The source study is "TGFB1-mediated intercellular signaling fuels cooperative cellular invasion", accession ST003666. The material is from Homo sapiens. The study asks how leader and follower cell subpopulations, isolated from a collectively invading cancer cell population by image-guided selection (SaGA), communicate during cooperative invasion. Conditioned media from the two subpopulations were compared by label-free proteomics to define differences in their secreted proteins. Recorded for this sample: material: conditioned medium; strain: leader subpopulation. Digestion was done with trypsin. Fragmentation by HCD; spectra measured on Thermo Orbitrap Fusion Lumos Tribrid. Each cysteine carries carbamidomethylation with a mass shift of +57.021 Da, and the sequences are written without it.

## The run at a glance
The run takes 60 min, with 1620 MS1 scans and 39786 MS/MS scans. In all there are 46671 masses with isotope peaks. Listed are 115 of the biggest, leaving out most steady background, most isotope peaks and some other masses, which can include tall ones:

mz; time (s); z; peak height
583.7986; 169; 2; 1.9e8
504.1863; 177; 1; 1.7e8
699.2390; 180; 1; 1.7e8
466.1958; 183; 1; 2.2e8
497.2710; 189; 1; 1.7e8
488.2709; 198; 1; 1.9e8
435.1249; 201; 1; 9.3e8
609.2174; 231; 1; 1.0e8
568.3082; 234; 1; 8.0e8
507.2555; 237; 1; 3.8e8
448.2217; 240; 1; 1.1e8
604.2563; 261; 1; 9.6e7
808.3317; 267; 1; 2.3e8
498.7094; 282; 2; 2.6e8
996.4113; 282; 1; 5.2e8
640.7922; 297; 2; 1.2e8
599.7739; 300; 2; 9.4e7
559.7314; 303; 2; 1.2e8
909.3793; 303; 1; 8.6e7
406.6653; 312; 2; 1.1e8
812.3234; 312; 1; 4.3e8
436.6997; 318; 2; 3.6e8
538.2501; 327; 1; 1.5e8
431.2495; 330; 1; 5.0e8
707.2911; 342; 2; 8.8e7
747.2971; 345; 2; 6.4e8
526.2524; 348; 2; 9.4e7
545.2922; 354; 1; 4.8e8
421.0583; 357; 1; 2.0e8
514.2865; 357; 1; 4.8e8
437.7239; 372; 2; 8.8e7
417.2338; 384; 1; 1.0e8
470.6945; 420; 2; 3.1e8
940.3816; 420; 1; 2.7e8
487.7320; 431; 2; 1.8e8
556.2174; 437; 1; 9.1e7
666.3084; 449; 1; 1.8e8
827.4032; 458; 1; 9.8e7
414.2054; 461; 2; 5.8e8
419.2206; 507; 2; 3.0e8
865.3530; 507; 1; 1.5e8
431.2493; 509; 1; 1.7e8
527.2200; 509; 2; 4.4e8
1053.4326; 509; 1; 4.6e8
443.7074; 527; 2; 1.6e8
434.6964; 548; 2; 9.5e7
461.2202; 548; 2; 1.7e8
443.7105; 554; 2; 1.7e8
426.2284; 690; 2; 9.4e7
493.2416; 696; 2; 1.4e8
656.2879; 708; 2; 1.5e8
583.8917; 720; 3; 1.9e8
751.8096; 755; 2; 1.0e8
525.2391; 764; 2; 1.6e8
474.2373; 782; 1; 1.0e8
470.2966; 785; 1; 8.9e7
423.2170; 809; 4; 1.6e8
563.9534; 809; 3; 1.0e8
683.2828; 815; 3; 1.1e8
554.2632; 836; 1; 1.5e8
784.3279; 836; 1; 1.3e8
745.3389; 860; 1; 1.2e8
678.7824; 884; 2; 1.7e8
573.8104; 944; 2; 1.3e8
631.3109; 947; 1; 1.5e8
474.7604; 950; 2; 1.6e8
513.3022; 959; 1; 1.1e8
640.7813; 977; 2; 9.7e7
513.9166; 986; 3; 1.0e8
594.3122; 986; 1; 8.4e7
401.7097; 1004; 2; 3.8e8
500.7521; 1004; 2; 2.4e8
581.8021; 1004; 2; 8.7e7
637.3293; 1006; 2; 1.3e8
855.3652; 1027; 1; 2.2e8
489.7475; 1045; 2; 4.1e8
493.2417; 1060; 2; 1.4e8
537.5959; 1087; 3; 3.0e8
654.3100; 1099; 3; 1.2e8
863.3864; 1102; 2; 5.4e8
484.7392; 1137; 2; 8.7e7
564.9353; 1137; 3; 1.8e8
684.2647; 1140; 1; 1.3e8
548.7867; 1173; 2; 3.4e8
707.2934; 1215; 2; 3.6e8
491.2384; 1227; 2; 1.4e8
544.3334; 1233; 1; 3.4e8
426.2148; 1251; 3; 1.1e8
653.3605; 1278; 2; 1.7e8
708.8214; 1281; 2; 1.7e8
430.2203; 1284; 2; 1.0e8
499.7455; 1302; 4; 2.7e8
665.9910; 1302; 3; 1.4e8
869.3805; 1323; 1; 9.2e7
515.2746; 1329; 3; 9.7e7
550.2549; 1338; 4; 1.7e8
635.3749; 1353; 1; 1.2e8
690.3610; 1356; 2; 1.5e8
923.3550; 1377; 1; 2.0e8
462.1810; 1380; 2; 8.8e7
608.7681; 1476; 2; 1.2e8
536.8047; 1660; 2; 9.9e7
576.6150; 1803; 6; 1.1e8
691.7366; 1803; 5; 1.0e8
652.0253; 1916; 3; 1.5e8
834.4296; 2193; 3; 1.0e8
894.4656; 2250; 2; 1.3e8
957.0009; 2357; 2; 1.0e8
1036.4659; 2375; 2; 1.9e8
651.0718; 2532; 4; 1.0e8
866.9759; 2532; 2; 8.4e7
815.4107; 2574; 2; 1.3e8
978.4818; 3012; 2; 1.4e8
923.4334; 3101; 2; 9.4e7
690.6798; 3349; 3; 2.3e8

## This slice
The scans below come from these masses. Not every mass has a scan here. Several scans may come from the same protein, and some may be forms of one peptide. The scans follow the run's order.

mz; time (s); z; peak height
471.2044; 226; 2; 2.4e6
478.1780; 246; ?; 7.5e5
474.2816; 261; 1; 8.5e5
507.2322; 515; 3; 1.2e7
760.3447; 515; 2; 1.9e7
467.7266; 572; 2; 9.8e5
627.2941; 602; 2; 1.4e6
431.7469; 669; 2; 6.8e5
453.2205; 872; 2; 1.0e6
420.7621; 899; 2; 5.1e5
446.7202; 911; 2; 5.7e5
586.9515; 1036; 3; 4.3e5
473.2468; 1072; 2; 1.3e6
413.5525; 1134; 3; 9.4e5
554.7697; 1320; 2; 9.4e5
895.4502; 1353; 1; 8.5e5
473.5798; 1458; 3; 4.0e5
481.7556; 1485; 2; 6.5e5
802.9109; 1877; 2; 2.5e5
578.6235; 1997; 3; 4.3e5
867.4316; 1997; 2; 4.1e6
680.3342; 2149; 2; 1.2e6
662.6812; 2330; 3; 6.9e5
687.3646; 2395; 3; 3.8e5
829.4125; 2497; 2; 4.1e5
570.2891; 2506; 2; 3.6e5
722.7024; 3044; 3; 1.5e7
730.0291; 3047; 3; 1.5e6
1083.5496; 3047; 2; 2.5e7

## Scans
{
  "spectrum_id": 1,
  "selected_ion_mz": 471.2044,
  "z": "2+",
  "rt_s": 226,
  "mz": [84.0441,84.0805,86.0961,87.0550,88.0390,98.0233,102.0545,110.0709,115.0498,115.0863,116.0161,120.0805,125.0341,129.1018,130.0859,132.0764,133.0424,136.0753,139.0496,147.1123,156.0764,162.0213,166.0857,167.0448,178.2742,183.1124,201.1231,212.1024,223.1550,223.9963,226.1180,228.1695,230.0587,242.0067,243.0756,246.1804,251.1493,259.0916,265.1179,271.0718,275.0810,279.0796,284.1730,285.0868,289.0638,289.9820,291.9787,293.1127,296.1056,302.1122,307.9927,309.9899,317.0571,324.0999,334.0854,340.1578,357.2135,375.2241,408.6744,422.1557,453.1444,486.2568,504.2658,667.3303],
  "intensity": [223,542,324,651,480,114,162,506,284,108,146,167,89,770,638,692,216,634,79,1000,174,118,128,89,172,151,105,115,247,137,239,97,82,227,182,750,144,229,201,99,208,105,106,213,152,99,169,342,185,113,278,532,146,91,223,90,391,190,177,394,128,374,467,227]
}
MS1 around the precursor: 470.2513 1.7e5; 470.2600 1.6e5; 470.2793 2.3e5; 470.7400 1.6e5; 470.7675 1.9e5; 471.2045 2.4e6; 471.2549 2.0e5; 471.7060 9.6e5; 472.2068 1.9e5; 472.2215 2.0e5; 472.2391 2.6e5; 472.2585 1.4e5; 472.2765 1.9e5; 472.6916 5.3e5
Ion assignments: y1 (147.1123), y2 (246.1804), y3 (375.2241), y4 (504.2658), y5 (667.3303), b2 (275.0810), y1-H2O (129.1018), y1-NH3 (130.0859), y2-H2O (228.1695), y3-H2O (357.2135), y4-H2O (486.2568), a1 (87.0550), internal YEE (422.1557), internal CYE (453.1444), immonium E-H2O (84.0441), immonium K-NH3 (84.0805), immonium E (102.0545), immonium C(cam) (133.0424), immonium Y (136.0753)
Peptide candidates: {"NCYEEVK": "firm"}

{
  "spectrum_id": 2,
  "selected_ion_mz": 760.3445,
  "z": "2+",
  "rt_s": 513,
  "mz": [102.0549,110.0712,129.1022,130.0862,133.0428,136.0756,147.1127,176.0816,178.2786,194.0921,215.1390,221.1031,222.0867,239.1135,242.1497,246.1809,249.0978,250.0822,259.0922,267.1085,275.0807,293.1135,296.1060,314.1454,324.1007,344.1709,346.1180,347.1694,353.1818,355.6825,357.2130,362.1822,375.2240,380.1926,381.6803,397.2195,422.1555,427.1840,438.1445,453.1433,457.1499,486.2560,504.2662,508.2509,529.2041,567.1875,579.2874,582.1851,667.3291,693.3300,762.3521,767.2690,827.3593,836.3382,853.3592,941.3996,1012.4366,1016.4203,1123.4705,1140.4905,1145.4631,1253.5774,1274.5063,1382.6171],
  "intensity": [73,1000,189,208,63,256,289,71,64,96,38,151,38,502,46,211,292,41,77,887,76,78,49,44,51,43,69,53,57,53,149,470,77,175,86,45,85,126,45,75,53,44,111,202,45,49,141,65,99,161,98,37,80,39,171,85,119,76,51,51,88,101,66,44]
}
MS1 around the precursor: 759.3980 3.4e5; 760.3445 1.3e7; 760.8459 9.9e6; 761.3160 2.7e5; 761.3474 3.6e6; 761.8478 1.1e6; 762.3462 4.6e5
Relative to scan 1, this peptide measures about 578.28 Da heavier. Recurring here: scan 1's y1, y2, y3, y4 and y5. Moved by the same mass: scan 1's b2 to 853.3592 (b7 here).
Ion assignments: y1 (147.1127), y2 (246.1809), y3 (375.2240), y4 (504.2662), y5 (667.3291), y6 (827.3593), y7 (941.3996), y8 (1012.4366), y9 (1140.4905), y10 (1253.5774), y11 (1382.6171), b2 (267.1085), b3 (380.1926), b4 (508.2509), b5 (579.2874), b6 (693.3300), b6(2+) (347.1694), b7 (853.3592), b7(2+) (427.1840), b8 (1016.4203), b9 (1145.4631), b10 (1274.5063), y1-H2O (129.1022), y1-NH3 (130.0862), y3-H2O (357.2130), y4-H2O (486.2560), y9-NH3 (1123.4705), b2-H2O (249.0978), b3-H2O (362.1822), b7-NH3 (836.3382), a2 (239.1135), internal LQ (242.1497), internal EE (259.0922), internal NC (275.0807), internal YE (293.1135), internal CY-CO (296.1060), internal QAN (314.1454), internal CY (324.1007), internal ANC (346.1180), internal YEE (422.1555), internal NCY (438.1445), internal CYE (453.1433), internal NCYE (567.1875), internal CYEE (582.1851), immonium E (102.0549), immonium H (110.0712), immonium C(cam) (133.0428), immonium Y (136.0756)
Peptide candidates: {"HELQANCYEEVK": "firm"}

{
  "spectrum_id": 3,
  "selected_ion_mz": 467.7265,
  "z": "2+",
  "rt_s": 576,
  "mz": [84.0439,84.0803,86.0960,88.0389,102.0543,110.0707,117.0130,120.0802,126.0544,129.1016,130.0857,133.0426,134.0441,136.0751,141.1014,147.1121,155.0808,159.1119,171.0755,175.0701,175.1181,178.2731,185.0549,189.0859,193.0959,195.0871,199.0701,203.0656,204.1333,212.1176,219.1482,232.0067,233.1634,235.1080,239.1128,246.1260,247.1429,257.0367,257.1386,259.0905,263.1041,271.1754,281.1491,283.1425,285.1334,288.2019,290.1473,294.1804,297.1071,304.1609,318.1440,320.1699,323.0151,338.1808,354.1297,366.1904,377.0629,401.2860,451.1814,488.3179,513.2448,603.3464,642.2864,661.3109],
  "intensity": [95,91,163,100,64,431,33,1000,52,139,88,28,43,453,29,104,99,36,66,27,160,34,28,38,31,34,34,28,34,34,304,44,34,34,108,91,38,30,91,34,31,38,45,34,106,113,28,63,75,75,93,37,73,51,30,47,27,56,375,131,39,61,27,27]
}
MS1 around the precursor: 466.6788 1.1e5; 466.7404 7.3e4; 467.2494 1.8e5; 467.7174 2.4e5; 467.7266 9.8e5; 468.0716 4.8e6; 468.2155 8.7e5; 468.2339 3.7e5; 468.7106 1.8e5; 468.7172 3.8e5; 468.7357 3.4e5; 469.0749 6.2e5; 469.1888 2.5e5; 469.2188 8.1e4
Ion assignments: y1 (175.1181), y2 (288.2019), y3 (401.2860), y4 (488.3179), y5 (603.3464), y2-NH3 (271.1754), b2-H2O (199.0701), a1 (102.0543), a2 (189.0859), immonium E-H2O (84.0439), immonium L/I (86.0960), immonium D (88.0389)
Peptide candidates: {"ESDDSILR": "good"}

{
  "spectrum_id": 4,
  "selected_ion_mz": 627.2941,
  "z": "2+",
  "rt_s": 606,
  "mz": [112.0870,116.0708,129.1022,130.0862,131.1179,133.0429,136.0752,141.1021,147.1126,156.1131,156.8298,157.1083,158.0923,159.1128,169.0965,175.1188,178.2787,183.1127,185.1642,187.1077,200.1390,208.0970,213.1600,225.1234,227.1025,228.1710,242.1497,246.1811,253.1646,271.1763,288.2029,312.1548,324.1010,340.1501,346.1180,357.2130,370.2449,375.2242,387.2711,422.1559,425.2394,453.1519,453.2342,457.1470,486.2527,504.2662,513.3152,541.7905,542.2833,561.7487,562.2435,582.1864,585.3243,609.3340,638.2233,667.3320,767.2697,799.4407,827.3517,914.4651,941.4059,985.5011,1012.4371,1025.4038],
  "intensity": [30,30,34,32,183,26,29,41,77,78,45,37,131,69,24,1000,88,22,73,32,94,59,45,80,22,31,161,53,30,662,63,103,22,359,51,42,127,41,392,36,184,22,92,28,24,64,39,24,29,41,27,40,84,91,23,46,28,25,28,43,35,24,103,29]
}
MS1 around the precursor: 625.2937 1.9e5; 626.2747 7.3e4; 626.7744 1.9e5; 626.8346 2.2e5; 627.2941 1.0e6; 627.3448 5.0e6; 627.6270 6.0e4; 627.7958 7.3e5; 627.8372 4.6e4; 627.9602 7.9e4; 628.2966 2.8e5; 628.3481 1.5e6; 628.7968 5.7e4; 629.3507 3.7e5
Compared with scan 2, this peptide measures about 266.10 Da lighter. Shared peaks include scan 2's y1, y2, y3, y4, y5, y6, y7 and y8. Shifted by that mass: scan 2's b4 to 242.1497 (b2 here).
Ion assignments: y1 (147.1126), y2 (246.1811), y3 (375.2242), y4 (504.2662), y5 (667.3320), y6 (827.3517), y7 (941.4059), y8 (1012.4371), b2 (242.1497), y1-H2O (129.1022), y1-NH3 (130.0862), y2-H2O (228.1710), y3-H2O (357.2130), y4-H2O (486.2527), y9-H2O(2+) (561.7487), y9-NH3(2+) (562.2435), b2-NH3 (225.1234), immonium C(cam) (133.0429), immonium Y (136.0752)
Peptide candidates: {"LQANCYEEVK": "firm"}

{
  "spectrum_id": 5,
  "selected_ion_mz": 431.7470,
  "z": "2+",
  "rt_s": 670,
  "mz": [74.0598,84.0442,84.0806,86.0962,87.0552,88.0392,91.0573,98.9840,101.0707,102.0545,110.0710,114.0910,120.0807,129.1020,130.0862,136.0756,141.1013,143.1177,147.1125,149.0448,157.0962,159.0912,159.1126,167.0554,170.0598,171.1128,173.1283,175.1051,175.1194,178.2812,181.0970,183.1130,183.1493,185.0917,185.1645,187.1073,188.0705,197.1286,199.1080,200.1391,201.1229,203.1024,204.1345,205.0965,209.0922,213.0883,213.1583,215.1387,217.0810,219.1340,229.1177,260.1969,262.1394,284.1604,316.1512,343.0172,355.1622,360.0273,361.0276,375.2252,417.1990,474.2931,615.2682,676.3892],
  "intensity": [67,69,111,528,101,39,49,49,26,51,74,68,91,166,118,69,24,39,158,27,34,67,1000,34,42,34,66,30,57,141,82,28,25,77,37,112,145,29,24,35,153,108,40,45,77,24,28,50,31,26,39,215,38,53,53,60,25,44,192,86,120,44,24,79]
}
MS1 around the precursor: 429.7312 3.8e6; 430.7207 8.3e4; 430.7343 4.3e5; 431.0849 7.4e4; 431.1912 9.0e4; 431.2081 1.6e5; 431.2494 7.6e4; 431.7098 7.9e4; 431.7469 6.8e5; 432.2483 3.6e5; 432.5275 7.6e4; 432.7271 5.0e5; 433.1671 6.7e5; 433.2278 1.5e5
Ion assignments: y1 (147.1125), y2 (260.1969), y3 (375.2252), y4 (474.2931), y6 (676.3892), b2 (187.1073), y1-H2O (129.1020), y1-NH3 (130.0862), a2 (159.1126), internal VT-CO (173.1283), internal VT-H2O (183.1130), internal TT-H2O (185.0917), internal VT (201.1229), internal TT (203.1024), internal DL (229.1177), internal TVD (316.1512), internal TTVD (417.1990), immonium T (74.0598), immonium K-NH3 (84.0806), immonium L/I (86.0962), immonium D (88.0392)
Peptide candidates: {"SVTTVDLK": "firm"}

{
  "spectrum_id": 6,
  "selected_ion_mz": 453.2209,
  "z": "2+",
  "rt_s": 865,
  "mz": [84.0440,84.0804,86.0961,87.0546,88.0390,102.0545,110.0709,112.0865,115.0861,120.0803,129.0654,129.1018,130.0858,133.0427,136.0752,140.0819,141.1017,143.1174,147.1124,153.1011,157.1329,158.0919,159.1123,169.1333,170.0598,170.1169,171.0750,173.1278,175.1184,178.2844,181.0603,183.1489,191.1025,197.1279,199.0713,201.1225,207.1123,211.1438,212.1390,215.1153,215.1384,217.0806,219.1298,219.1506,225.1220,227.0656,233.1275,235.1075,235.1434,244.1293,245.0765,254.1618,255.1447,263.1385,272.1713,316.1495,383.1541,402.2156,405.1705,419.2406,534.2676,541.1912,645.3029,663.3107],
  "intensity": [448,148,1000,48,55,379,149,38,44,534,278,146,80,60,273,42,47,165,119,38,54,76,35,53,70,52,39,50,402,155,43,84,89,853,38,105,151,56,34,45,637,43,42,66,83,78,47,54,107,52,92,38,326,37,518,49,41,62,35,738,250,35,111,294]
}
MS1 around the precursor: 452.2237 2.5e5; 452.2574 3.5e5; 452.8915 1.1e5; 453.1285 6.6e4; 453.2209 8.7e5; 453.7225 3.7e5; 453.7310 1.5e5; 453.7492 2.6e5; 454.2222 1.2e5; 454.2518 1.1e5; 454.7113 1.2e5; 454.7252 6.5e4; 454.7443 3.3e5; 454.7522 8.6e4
Ion assignments: y1 (175.1184), y2 (272.1713), y3 (419.2406), y4 (534.2676), y5 (663.3107), y1-NH3 (158.0919), y2-H2O (254.1618), y2-NH3 (255.1447), y3-NH3 (402.2156), y5-H2O (645.3029), b2-H2O (225.1220), a1 (102.0545), a2 (215.1384), internal ED-CO (217.0806), internal ED-H2O (227.0656), internal ED (245.0765), immonium E-H2O (84.0440), immonium L/I (86.0961), immonium D (88.0390), immonium R-NH3 (112.0865), immonium F (120.0803)
Peptide candidates: {"EIEDFPR": "firm"}

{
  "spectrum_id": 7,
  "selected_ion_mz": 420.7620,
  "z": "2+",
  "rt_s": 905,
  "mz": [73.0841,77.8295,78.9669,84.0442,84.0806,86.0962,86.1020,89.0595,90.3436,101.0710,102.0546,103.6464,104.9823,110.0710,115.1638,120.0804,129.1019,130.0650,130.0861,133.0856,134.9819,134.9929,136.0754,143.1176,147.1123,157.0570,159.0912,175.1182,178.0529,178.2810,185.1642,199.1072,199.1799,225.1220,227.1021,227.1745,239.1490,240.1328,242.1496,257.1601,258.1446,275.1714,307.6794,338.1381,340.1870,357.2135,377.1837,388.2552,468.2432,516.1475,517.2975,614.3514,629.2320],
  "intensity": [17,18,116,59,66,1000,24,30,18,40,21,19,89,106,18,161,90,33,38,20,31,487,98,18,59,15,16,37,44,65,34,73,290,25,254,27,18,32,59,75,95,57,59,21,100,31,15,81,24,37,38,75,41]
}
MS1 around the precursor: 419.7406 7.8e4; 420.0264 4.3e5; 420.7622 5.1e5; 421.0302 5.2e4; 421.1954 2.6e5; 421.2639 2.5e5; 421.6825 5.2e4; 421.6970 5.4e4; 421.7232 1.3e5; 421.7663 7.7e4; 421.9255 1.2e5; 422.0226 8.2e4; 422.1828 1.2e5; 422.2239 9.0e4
Ion assignments: y1 (147.1123), y2 (275.1714), y3 (388.2552), y4 (517.2975), y5 (614.3514), y5(2+) (307.6794), b2 (227.1745), y1-H2O (129.1019), y1-NH3 (130.0861), y2-H2O (257.1601), y2-NH3 (258.1446), a2 (199.1799), internal PE-CO (199.1072), internal PE (227.1021), internal IQ (242.1496), internal IPE (340.1870), internal PEIQ (468.2432), immonium E-H2O (84.0442), immonium K-NH3 (84.0806), immonium L/I (86.0962), immonium Q (101.0710), immonium E (102.0546)
Peptide candidates: {"IIPEIQK": "good"}

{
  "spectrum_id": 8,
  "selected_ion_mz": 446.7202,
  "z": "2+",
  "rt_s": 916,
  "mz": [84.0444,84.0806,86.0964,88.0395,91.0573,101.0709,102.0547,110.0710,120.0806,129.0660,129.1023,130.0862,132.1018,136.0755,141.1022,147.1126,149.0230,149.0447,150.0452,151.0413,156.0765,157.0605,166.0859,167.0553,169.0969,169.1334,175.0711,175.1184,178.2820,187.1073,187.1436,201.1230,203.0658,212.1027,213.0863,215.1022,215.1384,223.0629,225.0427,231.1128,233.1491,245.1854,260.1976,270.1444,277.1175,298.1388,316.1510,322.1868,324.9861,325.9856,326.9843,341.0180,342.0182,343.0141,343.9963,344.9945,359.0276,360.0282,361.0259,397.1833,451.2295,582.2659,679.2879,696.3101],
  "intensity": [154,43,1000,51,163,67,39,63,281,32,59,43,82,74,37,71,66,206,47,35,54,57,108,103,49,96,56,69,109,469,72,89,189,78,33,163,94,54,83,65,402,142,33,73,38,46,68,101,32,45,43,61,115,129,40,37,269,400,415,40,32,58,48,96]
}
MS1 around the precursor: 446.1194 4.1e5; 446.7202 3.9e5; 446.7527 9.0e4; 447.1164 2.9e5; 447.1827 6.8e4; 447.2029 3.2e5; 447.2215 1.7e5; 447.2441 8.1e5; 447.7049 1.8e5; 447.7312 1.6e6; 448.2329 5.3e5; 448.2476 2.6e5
Ion assignments: y1 (175.1184), y2 (322.1868), y3 (451.2295), y4 (582.2659), y5 (696.3101), y6(2+) (397.1833), y5-NH3 (679.2879), a2 (169.1334), immonium E-H2O (84.0444), immonium E (102.0547), immonium F (120.0806)
Peptide candidates: {"VPNMEFR": "good"}

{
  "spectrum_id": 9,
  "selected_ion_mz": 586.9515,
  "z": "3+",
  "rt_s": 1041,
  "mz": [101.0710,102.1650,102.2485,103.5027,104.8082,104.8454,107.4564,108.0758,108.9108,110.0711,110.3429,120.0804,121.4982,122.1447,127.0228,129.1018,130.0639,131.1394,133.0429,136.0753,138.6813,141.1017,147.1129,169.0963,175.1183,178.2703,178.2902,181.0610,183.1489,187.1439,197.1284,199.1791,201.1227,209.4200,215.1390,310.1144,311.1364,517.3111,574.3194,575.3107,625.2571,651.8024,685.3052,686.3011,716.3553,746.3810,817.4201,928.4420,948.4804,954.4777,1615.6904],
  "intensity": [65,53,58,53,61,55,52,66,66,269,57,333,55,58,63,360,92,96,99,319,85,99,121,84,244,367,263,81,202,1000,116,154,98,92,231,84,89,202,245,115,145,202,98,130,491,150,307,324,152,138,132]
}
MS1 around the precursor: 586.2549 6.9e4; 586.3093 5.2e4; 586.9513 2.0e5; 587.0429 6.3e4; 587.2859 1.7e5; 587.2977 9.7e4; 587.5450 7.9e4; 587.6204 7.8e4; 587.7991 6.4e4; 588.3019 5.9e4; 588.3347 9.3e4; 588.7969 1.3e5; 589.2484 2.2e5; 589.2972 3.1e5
Ion assignments: y1 (175.1183), y5 (517.3111), y7 (746.3810), y8 (817.4201), y9 (954.4777), y12(2+) (651.8024), b2 (215.1390), b2-H2O (197.1284), a2 (187.1439), immonium H (110.0711), immonium C(cam) (133.0429)
Peptide candidates: {"TIELCSTHANDASALR": "good"}

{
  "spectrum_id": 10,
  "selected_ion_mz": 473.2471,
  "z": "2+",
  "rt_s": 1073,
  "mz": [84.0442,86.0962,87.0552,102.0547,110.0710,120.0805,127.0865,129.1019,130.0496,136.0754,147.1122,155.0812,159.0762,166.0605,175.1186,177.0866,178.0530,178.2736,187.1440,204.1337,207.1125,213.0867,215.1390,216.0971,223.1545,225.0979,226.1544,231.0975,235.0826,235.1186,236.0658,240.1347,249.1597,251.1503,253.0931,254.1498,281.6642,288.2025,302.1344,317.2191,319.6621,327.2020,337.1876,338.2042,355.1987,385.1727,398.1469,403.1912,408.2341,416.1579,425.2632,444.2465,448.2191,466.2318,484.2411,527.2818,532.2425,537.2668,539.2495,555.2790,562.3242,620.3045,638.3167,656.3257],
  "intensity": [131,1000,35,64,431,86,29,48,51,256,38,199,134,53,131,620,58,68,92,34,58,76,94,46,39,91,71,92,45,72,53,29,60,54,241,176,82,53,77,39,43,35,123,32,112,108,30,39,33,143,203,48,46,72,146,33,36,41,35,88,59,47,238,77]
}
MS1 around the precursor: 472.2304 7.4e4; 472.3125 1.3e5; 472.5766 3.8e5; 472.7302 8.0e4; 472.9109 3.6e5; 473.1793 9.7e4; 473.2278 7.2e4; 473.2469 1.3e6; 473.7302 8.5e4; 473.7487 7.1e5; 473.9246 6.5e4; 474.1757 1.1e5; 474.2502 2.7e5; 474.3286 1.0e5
Ion assignments: -
Peptide candidates: no reliable match

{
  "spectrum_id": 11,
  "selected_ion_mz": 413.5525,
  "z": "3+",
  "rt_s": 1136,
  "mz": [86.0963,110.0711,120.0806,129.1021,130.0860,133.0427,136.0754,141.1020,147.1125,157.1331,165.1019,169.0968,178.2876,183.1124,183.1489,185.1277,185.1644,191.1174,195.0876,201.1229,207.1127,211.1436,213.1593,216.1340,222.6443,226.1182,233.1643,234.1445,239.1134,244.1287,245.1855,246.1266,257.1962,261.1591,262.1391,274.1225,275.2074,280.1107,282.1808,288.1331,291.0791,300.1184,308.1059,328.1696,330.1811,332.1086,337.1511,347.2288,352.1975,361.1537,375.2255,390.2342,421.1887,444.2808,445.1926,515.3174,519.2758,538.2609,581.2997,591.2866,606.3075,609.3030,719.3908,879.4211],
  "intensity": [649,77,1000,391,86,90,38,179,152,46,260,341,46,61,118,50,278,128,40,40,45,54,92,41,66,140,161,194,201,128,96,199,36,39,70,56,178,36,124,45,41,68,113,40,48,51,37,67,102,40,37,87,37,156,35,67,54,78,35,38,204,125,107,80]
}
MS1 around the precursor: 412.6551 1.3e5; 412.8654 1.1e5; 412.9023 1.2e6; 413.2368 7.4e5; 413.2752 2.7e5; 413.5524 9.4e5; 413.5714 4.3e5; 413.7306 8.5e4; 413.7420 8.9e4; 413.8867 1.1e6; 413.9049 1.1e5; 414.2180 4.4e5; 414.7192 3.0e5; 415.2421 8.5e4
Ion assignments: y1 (147.1125), y2 (275.2074), y3 (390.2342), y4 (519.2758), y5 (606.3075), y6 (719.3908), y7 (879.4211), b2 (213.1593), y1-H2O (129.1021), y1-NH3 (130.0860), y2-H2O (257.1962), b9-NH3(2+) (538.2609), a2 (185.1644), internal SED (332.1086), internal CLS (361.1537), internal LFC (421.1887), internal LSED (445.1926), immonium L/I (86.0963), immonium F (120.0806), immonium C(cam) (133.0427)
Peptide candidates: {"VLFCLSEDKK": "firm"}

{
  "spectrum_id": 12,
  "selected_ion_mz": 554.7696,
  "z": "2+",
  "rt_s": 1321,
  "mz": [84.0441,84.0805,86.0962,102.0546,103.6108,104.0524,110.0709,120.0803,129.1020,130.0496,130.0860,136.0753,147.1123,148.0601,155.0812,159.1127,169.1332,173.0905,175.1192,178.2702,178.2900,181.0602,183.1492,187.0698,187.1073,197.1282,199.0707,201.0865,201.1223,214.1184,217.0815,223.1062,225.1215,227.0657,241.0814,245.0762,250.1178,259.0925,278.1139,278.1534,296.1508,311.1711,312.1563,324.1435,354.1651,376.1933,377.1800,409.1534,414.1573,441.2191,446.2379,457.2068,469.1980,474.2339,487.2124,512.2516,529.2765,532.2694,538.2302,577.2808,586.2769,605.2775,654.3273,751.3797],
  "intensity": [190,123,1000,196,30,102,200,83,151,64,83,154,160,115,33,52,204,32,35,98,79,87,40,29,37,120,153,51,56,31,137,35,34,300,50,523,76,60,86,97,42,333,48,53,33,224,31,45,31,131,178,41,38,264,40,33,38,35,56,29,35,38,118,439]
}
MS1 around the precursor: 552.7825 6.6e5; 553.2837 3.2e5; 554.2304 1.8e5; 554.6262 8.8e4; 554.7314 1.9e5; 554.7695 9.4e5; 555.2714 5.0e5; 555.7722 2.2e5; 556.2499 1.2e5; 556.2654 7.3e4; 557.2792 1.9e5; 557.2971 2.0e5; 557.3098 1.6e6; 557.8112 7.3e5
Ion assignments: y1 (147.1123), y2 (278.1534), y3 (441.2191), y5 (654.3273), y6 (751.3797), y6(2+) (376.1933), b2 (245.0762), y1-H2O (129.1020), y1-NH3 (130.0860), y4-NH3 (538.2302), b2-H2O (227.0657), a1 (102.0546), a2 (217.0815), internal PV-CO (169.1332), internal PV (197.1282), internal VN (214.1184), internal NY-CO (250.1178), internal NY (278.1139), internal PVN (311.1711), internal VNY (377.1800), internal NYM (409.1534), internal PVNY (474.2339), internal PVNYM (605.2775), immonium E-H2O (84.0441), immonium K-NH3 (84.0805), immonium L/I (86.0962), immonium M (104.0524), immonium Y (136.0753)
Peptide candidates: {"EDIPVNYMK": "firm"}

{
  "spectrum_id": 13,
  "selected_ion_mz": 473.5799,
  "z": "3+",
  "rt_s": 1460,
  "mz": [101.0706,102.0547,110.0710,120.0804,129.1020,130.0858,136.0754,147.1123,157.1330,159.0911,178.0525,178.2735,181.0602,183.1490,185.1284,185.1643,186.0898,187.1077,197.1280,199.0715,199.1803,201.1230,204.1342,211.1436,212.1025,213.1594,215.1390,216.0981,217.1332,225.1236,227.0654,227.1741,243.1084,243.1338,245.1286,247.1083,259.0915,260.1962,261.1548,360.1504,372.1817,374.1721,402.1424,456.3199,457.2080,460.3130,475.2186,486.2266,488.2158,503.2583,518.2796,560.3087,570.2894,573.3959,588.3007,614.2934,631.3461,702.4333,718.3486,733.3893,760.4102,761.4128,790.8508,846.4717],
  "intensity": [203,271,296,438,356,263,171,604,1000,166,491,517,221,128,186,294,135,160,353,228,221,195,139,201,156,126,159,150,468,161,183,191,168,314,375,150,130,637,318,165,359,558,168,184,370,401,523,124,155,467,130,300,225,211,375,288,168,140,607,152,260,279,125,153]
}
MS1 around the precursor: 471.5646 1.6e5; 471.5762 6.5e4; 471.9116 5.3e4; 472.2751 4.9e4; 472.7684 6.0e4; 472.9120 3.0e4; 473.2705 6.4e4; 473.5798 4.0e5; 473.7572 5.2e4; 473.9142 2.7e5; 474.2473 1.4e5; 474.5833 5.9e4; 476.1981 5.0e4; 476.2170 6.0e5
Ion assignments: y1 (147.1123), y2 (204.1342), y3 (261.1548), y5 (503.2583), y7 (718.3486), b2 (245.1286), b3 (374.1721), b4 (475.2186), b5 (588.3007), y1-H2O (129.1020), y1-NH3 (130.0858), y2-NH3 (187.1077), y4-NH3 (372.1817), y5-NH3 (486.2266), y6-NH3 (614.2934), b4-H2O (457.2080), b5-H2O (570.2894), a2 (217.1332), a5 (560.3087), internal QGG (243.1084), immonium Q (101.0706), immonium E (102.0547), immonium F (120.0804)
Peptide candidates: {"PFETLLSQNQGGK": "firm"}

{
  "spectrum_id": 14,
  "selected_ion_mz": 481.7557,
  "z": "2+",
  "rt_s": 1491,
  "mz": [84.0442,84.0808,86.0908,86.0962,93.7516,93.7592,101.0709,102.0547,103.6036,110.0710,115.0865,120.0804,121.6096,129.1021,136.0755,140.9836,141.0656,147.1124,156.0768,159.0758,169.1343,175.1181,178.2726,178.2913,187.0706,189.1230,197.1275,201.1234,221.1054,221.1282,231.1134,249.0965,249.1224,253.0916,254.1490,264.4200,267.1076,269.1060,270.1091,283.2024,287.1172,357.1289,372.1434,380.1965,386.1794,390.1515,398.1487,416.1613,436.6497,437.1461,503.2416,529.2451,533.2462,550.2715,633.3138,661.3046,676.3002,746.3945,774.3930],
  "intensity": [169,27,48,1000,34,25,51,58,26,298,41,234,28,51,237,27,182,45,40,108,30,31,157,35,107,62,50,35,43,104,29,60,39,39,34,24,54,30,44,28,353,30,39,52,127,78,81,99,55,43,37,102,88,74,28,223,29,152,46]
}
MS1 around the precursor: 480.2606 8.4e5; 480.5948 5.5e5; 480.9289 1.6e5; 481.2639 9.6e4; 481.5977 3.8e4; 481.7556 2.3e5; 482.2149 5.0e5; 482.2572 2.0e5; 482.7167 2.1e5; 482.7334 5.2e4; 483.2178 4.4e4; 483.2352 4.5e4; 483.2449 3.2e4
Ion assignments: y2 (189.1230), b3 (386.1794), b4 (533.2462), b5 (661.3046), b6 (774.3930), a5 (633.3138), a6 (746.3945), immonium Q-NH3 (84.0442), immonium L/I (86.0962), immonium Q (101.0709), immonium F (120.0804)
Peptide candidates: {"RNDFQLIG": "speculative"}

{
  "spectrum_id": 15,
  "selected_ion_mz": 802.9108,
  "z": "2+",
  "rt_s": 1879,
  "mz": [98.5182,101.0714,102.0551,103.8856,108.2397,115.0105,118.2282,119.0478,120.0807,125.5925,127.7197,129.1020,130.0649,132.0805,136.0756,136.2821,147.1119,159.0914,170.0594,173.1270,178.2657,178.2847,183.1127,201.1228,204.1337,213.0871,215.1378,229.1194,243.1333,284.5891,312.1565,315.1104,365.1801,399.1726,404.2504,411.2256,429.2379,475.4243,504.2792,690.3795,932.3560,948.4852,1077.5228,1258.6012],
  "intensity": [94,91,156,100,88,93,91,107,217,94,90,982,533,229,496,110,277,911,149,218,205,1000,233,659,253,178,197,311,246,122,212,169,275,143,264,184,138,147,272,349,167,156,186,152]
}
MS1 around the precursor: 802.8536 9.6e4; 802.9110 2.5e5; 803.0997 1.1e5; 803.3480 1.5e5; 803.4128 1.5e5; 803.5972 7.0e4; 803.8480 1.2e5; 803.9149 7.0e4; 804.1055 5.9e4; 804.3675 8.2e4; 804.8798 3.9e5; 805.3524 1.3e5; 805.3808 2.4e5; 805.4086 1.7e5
Ion assignments: y1 (147.1119), y4 (404.2504), y8 (948.4852), y9 (1077.5228), b2 (229.1194), b4 (429.2379), b11 (1258.6012), y1-H2O (129.1020), b4-H2O (411.2256), a1 (102.0551), a2 (201.1228), immonium Q (101.0714), immonium W (159.0914)
Peptide candidates: {"EVVTVETWQEGSLK": "firm"}

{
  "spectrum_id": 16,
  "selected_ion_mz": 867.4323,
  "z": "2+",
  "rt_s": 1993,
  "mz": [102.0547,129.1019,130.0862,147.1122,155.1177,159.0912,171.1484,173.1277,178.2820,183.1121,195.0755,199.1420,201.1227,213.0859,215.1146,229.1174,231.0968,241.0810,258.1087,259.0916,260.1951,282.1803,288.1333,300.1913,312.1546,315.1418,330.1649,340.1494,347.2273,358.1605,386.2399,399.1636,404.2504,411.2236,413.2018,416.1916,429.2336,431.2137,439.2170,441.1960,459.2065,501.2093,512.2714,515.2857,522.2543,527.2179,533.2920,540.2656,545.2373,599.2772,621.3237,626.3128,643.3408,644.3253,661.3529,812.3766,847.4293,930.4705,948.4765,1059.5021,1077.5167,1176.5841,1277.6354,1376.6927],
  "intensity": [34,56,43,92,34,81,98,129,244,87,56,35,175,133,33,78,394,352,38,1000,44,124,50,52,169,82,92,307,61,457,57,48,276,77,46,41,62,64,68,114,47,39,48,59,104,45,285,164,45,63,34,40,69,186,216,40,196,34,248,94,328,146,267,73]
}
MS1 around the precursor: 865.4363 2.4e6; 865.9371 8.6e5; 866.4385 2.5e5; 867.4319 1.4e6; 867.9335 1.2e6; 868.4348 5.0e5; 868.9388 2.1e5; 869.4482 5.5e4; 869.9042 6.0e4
Against scan 15, this peptide measures about 129.04 Da heavier. The peaks in common include scan 15's y1, y4, y8 and y9. Shifted by that mass: that scan's b2 to 358.1605 (b3 here).
Ion assignments: y1 (147.1122), y2 (260.1951), y3 (347.2273), y4 (404.2504), y5 (533.2920), y6 (661.3529), y7 (847.4293), y8 (948.4765), y9 (1077.5167), y10 (1176.5841), y11 (1277.6354), y12 (1376.6927), b2 (259.0916), b3 (358.1605), y1-H2O (129.1019), y1-NH3 (130.0862), y4-H2O (386.2399), y5-H2O (515.2857), y6-H2O (643.3408), y6-NH3 (644.3253), y8-H2O (930.4705), y9-H2O (1059.5021), b2-H2O (241.0810), b3-H2O (340.1494), b4-H2O (439.2170), b5-H2O (540.2656), a1 (102.0547), a2 (231.0968), a3 (330.1649), internal VV-CO (171.1484), internal VT-CO (173.1277), internal VT-H2O (183.1121), internal VV (199.1420), internal VT (201.1227), internal EV (229.1174), internal QE (258.1087), internal VVT-H2O (282.1803), internal TW (288.1333), internal VVT (300.1913), internal WQ (315.1418), internal TWQ (416.1916), internal EVVT (429.2336), internal TVET (431.2137), internal WQEG (501.2093), internal ETWQ (545.2373), immonium W (159.0912)
Peptide candidates: {"EEVVTVETWQEGSLK": "firm"}

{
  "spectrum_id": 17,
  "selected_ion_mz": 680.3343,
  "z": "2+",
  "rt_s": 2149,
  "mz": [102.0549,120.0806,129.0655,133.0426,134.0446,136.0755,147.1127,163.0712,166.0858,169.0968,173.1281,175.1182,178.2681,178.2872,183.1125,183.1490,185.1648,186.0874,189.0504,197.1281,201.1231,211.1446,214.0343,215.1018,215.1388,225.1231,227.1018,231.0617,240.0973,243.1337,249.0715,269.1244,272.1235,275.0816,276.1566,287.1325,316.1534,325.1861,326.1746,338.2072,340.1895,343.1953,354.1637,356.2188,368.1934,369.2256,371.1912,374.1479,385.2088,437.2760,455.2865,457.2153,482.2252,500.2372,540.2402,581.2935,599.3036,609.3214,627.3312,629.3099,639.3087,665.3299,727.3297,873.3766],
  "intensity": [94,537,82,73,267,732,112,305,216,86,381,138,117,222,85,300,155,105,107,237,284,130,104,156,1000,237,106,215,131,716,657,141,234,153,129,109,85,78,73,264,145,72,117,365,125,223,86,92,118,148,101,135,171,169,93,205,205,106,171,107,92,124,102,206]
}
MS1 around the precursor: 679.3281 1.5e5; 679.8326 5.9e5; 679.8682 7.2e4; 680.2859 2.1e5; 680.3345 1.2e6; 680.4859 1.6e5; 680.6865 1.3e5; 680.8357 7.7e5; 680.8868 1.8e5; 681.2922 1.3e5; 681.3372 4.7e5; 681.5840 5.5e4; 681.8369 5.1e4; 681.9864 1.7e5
Ion assignments: y1 (134.0446), y2 (249.0715), b2 (243.1337), b3 (356.2188), b4 (455.2865), b6 (627.3312), y2-H2O (231.0617), b2-H2O (225.1231), b3-H2O (338.2072), b4-H2O (437.2760), b6-H2O (609.3214), a1 (102.0549), a2 (215.1388), internal GQT-H2O (269.1244), internal VGD (272.1235), internal GQT (287.1325), internal VGDV (371.1912), internal LVGD (385.2088)
Peptide candidates: {"EILVGDVGQTVDD": "firm"}

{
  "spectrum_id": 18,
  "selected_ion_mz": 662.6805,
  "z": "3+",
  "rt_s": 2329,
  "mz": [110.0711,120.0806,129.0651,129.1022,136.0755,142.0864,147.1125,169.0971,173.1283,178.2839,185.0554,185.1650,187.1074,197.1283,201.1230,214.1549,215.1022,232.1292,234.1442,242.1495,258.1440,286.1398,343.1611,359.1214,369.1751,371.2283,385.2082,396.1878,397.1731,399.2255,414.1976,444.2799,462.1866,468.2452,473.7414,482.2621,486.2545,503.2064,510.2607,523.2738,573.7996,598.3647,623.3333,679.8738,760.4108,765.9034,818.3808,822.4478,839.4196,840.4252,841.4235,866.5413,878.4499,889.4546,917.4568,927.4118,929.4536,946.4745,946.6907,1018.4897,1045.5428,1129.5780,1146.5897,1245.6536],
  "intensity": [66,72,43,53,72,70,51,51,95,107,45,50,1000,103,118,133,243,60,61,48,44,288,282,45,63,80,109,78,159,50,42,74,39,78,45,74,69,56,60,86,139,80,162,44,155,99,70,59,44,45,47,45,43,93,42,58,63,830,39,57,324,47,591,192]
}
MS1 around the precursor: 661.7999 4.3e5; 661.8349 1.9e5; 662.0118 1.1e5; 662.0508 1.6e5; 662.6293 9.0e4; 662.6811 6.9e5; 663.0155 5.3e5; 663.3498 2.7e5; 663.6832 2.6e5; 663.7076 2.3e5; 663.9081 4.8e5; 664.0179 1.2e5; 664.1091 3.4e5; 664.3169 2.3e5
Ion assignments: y1 (147.1125), y2 (234.1442), y4 (444.2799), y6 (760.4108), y7 (889.4546), y8 (946.4745), y8(2+) (473.7414), y9 (1045.5428), y9(2+) (523.2738), y10 (1146.5897), y10(2+) (573.7996), y11 (1245.6536), y11(2+) (623.3333), y12(2+) (679.8738), y14(2+) (765.9034), y15(2+) (822.4478), b2 (215.1022), b3 (343.1611), y1-H2O (129.1022), y8-NH3 (929.4536), a2 (187.1074), internal VT-CO (173.1283), internal VT (201.1230), internal QI-CO (214.1549), internal QI (242.1495), internal TVG (258.1440), internal IGD (286.1398), internal GDIV (385.2082), internal IGDI (399.2255), internal QIGD (414.1976)
Peptide candidates: {"DVQIGDIVTVGECRPLSK": "firm"}

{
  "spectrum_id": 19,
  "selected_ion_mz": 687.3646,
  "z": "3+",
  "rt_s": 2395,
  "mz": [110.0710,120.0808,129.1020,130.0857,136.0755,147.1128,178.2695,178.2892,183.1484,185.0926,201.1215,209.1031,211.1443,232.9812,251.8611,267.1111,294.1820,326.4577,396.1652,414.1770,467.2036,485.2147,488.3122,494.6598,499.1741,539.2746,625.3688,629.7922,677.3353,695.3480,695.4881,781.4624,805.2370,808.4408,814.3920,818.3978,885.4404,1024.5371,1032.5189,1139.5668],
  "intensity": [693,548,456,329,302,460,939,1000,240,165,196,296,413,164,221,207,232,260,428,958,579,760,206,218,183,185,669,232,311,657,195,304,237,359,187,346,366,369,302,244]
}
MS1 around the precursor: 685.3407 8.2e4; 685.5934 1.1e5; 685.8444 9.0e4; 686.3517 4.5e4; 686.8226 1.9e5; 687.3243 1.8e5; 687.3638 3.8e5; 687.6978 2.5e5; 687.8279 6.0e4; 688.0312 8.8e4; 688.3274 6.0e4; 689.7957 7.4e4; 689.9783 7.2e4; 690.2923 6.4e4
Ion assignments: y1 (147.1128), y4 (488.3122), y5 (625.3688), y7 (781.4624), y9 (1024.5371), y10 (1139.5668), b3 (414.1770), b4 (485.2147), b6 (695.3480), b7 (808.4408), y1-H2O (129.1020), y1-NH3 (130.0857), b3-H2O (396.1652), b4-H2O (467.2036), b6-H2O (677.3353), internal PL-CO (183.1484), internal HA (209.1031), internal PL (211.1443), internal HE (267.1111), immonium H (110.0710), immonium F (120.0808)
Peptide candidates: {"EFHAPLIIDENGVHELVK": "firm"}

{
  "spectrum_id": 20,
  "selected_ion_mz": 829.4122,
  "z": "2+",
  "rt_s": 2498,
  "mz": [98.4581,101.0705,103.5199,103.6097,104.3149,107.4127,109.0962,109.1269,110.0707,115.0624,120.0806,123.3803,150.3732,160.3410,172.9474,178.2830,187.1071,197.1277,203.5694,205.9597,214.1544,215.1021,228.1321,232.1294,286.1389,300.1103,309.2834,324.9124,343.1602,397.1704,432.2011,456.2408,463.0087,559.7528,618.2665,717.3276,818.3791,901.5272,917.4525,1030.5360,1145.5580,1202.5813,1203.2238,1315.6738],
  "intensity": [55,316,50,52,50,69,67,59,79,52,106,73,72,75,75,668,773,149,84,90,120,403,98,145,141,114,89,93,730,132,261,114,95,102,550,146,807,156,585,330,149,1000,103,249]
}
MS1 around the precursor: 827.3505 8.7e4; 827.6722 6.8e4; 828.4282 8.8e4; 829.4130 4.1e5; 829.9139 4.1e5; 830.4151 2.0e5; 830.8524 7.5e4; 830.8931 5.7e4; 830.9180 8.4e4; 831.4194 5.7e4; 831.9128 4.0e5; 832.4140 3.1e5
Relative to scan 18, the neutral mass is about 328.21 Da lighter. Recurring here: scan 18's b2 and b3. Shifted by that mass: scan 18's y6 to 432.2011 (y3 here), y8 to 618.2665 (y5 here), y9 to 717.3276 (y6 here), y10 to 818.3791 (y7 here), y11 to 917.4525 (y8 here).
Ion assignments: y3 (432.2011), y5 (618.2665), y6 (717.3276), y7 (818.3791), y8 (917.4525), y9 (1030.5360), y10 (1145.5580), y11 (1202.5813), y12 (1315.6738), b2 (215.1021), b3 (343.1602), b4 (456.2408), a2 (187.1071), internal VQ (228.1321), internal IGD (286.1389), immonium Q (101.0705)
Peptide candidates: {"DVQIGDIVTVGECRP": "firm"}

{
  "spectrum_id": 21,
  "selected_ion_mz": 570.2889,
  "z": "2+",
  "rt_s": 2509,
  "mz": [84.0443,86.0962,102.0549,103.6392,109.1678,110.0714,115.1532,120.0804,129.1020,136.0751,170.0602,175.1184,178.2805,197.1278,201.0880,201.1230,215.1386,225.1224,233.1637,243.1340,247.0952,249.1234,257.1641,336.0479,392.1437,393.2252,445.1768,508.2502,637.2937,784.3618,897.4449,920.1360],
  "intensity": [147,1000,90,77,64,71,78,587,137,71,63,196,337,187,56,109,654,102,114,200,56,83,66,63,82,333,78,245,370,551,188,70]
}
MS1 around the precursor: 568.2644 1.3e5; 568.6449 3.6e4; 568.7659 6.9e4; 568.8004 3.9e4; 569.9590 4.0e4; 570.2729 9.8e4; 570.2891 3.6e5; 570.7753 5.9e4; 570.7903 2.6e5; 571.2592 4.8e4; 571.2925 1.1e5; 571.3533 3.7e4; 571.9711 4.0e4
Ion assignments: y1 (175.1184), y3 (393.2252), y4 (508.2502), y5 (637.2937), y6 (784.3618), y7 (897.4449), b2 (243.1340), b2-H2O (225.1224), a1 (102.0549), a2 (215.1386), internal FED (392.1437), immonium E-H2O (84.0443), immonium L/I (86.0962), immonium F (120.0804)
Peptide candidates: {"ELIFEDFAR": "firm"}

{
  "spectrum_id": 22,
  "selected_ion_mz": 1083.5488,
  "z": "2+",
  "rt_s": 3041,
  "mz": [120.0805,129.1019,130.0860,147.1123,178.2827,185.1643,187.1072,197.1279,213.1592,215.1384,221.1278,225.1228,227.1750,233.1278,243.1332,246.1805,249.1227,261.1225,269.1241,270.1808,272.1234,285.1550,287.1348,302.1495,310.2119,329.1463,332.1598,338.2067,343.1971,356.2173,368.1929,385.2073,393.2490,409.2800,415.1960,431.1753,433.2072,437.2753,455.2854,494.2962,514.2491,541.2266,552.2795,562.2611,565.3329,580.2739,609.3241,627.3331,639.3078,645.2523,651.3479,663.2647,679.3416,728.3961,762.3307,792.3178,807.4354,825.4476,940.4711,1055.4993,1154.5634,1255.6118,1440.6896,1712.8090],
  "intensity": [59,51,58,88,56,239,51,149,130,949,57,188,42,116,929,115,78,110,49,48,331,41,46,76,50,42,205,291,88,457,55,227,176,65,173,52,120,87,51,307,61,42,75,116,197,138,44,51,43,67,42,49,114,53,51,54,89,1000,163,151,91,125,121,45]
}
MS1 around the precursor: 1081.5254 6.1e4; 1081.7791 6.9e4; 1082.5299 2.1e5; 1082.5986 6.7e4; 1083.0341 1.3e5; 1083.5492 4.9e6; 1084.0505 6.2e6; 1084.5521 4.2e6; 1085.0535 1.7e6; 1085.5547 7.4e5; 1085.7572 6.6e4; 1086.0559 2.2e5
Against scan 17, this peptide measures about 806.43 Da heavier. Recurring here: scan 17's b2, b3, b4 and b6. Shifted by that mass: scan 17's y1 to 940.4711 (y8 here), y2 to 1055.4993 (y9 here).
Ion assignments: y1 (147.1123), y2 (246.1805), y3 (393.2490), y4 (494.2962), y5 (565.3329), y6 (728.3961), y7 (825.4476), y8 (940.4711), y9 (1055.4993), y10 (1154.5634), y11 (1255.6118), y13 (1440.6896), b2 (243.1332), b3 (356.2173), b4 (455.2854), b6 (627.3331), y1-H2O (129.1019), y1-NH3 (130.0860), y7-H2O (807.4354), b2-H2O (225.1228), b3-H2O (338.2067), b4-H2O (437.2753), b6-H2O (609.3241), a2 (215.1384), internal LV-CO (185.1643), internal LV (213.1592), internal TF-CO (221.1278), internal IL (227.1750), internal PY-CO (233.1278), internal TF (249.1227), internal PY (261.1225), internal GQT-H2O (269.1241), internal LVG (270.1808), internal VGD (272.1234), internal VGQ (285.1550), internal GQT (287.1348), internal GDVG (329.1463), internal PYA (332.1598), internal LVGD (385.2073), internal TVDD (431.1753), internal PYAT (433.2072), internal PYATF (580.2739), internal PYATFV (679.3416), immonium F (120.0805)
Peptide candidates: {"EILVGDVGQTVDDPYATFVK": "firm"}

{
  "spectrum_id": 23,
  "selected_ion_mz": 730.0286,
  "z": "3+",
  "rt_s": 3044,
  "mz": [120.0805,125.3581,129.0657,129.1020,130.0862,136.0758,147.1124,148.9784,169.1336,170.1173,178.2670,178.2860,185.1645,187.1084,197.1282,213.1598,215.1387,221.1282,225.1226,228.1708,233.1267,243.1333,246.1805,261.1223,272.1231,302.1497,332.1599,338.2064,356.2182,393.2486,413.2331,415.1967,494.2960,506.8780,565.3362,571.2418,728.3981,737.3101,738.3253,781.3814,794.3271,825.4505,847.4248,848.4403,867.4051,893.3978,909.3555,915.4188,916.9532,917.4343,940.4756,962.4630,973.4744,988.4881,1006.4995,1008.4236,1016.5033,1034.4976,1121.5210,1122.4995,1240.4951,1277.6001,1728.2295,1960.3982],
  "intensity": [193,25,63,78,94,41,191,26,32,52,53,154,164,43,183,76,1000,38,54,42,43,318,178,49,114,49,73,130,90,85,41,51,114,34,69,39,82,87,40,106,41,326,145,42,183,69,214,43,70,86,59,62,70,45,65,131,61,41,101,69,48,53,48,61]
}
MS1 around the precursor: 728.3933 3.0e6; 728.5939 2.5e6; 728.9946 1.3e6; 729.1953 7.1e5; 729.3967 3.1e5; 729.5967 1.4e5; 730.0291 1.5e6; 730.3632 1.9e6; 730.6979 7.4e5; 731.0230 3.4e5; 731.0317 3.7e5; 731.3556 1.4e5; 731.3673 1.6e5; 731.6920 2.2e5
Compared with scan 22, this peptide measures about 21.98 Da heavier. Recurring here: that scan's b3, y1, y2, y3, y4, y5, y6 and y7. Shifted by that mass: that scan's y8 to 962.4630, y11 to 1277.6001.
Ion assignments: y1 (147.1124), y2 (246.1805), y3 (393.2486), y3(2+) (197.1282), y4 (494.2960), y5 (565.3362), y6 (728.3981), y7 (825.4505), y7(2+) (413.2331), y8 (962.4630), y11 (1277.6001), y14(2+) (781.3814), y16(2+) (867.4051), y17(2+) (916.9532), y18(2+) (973.4744), b2 (243.1333), b3 (356.2182), y1-H2O (129.1020), y1-NH3 (130.0862), y2-H2O (228.1708), b2-H2O (225.1226), b3-H2O (338.2064), a2 (215.1387), internal LV-CO (185.1645), internal LV (213.1598), internal PY-CO (233.1267), internal PY (261.1223), internal VGD (272.1231), internal PYA (332.1599), immonium F (120.0805), immonium Y (136.0758)
Peptide candidates: {"EILVGDVGQTVDDPYATFVK + a sodium ion in place of a proton (+21.982 Da) (site open)": "good"}

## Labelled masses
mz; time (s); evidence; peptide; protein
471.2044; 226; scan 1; NCYEEVK; CFL1
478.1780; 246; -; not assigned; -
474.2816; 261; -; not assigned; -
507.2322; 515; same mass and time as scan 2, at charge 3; HELQANCYEEVK; CFL1
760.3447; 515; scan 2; HELQANCYEEVK; CFL1
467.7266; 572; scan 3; ESDDSILR; RPS21
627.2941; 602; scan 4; LQANCYEEVK; CFL1
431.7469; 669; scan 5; SVTTVDLK; CLIC4
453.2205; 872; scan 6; EIEDFPR; HEXA
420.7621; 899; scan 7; IIPEIQK; CSE1L (or a close relative)
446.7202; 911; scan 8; VPNMEFR; CSE1L
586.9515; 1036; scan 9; TIELCSTHANDASALR; CSE1L
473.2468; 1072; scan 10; not assigned; -
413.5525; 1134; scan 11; VLFCLSEDKK; CFL1
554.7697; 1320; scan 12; EDIPVNYMK; HEXA
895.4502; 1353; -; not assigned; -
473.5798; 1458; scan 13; PFETLLSQNQGGK; GSTP1
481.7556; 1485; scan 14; RNDFQLIG (only a guess); EIF5A (or a close relative), if the peptide is right
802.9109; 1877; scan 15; EVVTVETWQEGSLK; GSTP1
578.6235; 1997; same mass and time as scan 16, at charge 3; EEVVTVETWQEGSLK; GSTP1
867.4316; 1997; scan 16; EEVVTVETWQEGSLK; GSTP1
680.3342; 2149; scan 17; EILVGDVGQTVDD; CFL1
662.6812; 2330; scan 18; DVQIGDIVTVGECRPLSK; RPS11
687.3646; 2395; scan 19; EFHAPLIIDENGVHELVK; UAP1
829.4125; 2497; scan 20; DVQIGDIVTVGECRP; RPS11
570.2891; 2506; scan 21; ELIFEDFAR; NIBAN2
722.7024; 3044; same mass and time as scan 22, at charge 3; EILVGDVGQTVDDPYATFVK; CFL1
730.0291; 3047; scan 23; EILVGDVGQTVDDPYATFVK with a sodium ion in place of a proton (+21.982 Da) (unlocalised); CFL1
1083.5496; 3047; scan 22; EILVGDVGQTVDDPYATFVK; CFL1

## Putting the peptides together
- Scans 1, 2, 4, 11, 17, 22 and 23: 6 peptides of Cofilin-1 (CFL1, P23528). These scans cover residues 36-45, 54-73 and 133-144 of its 166 residues.
- Scans 6 and 12: 2 peptides of Beta-hexosaminidase subunit alpha (HEXA, P06865). These scans cover residues 160-166 and 394-402 of its 529 residues.
- Scans 7, 8 and 9: 3 peptides of Exportin-2 (CSE1L, P55060). These scans cover residues 191-206, 349-355 and 826-832 of its 971 residues. 1 of the peptides could also come from a close relative.
- Scans 13, 15 and 16: 3 peptides of Glutathione S-transferase P (GSTP1, P09211). These scans cover residues 31-45 and 129-141 of its 210 residues.
- Scans 18 and 20: 2 peptides of Small ribosomal subunit protein uS17 (RPS11, P62280). These scans cover residues 119-136 of its 158 residues.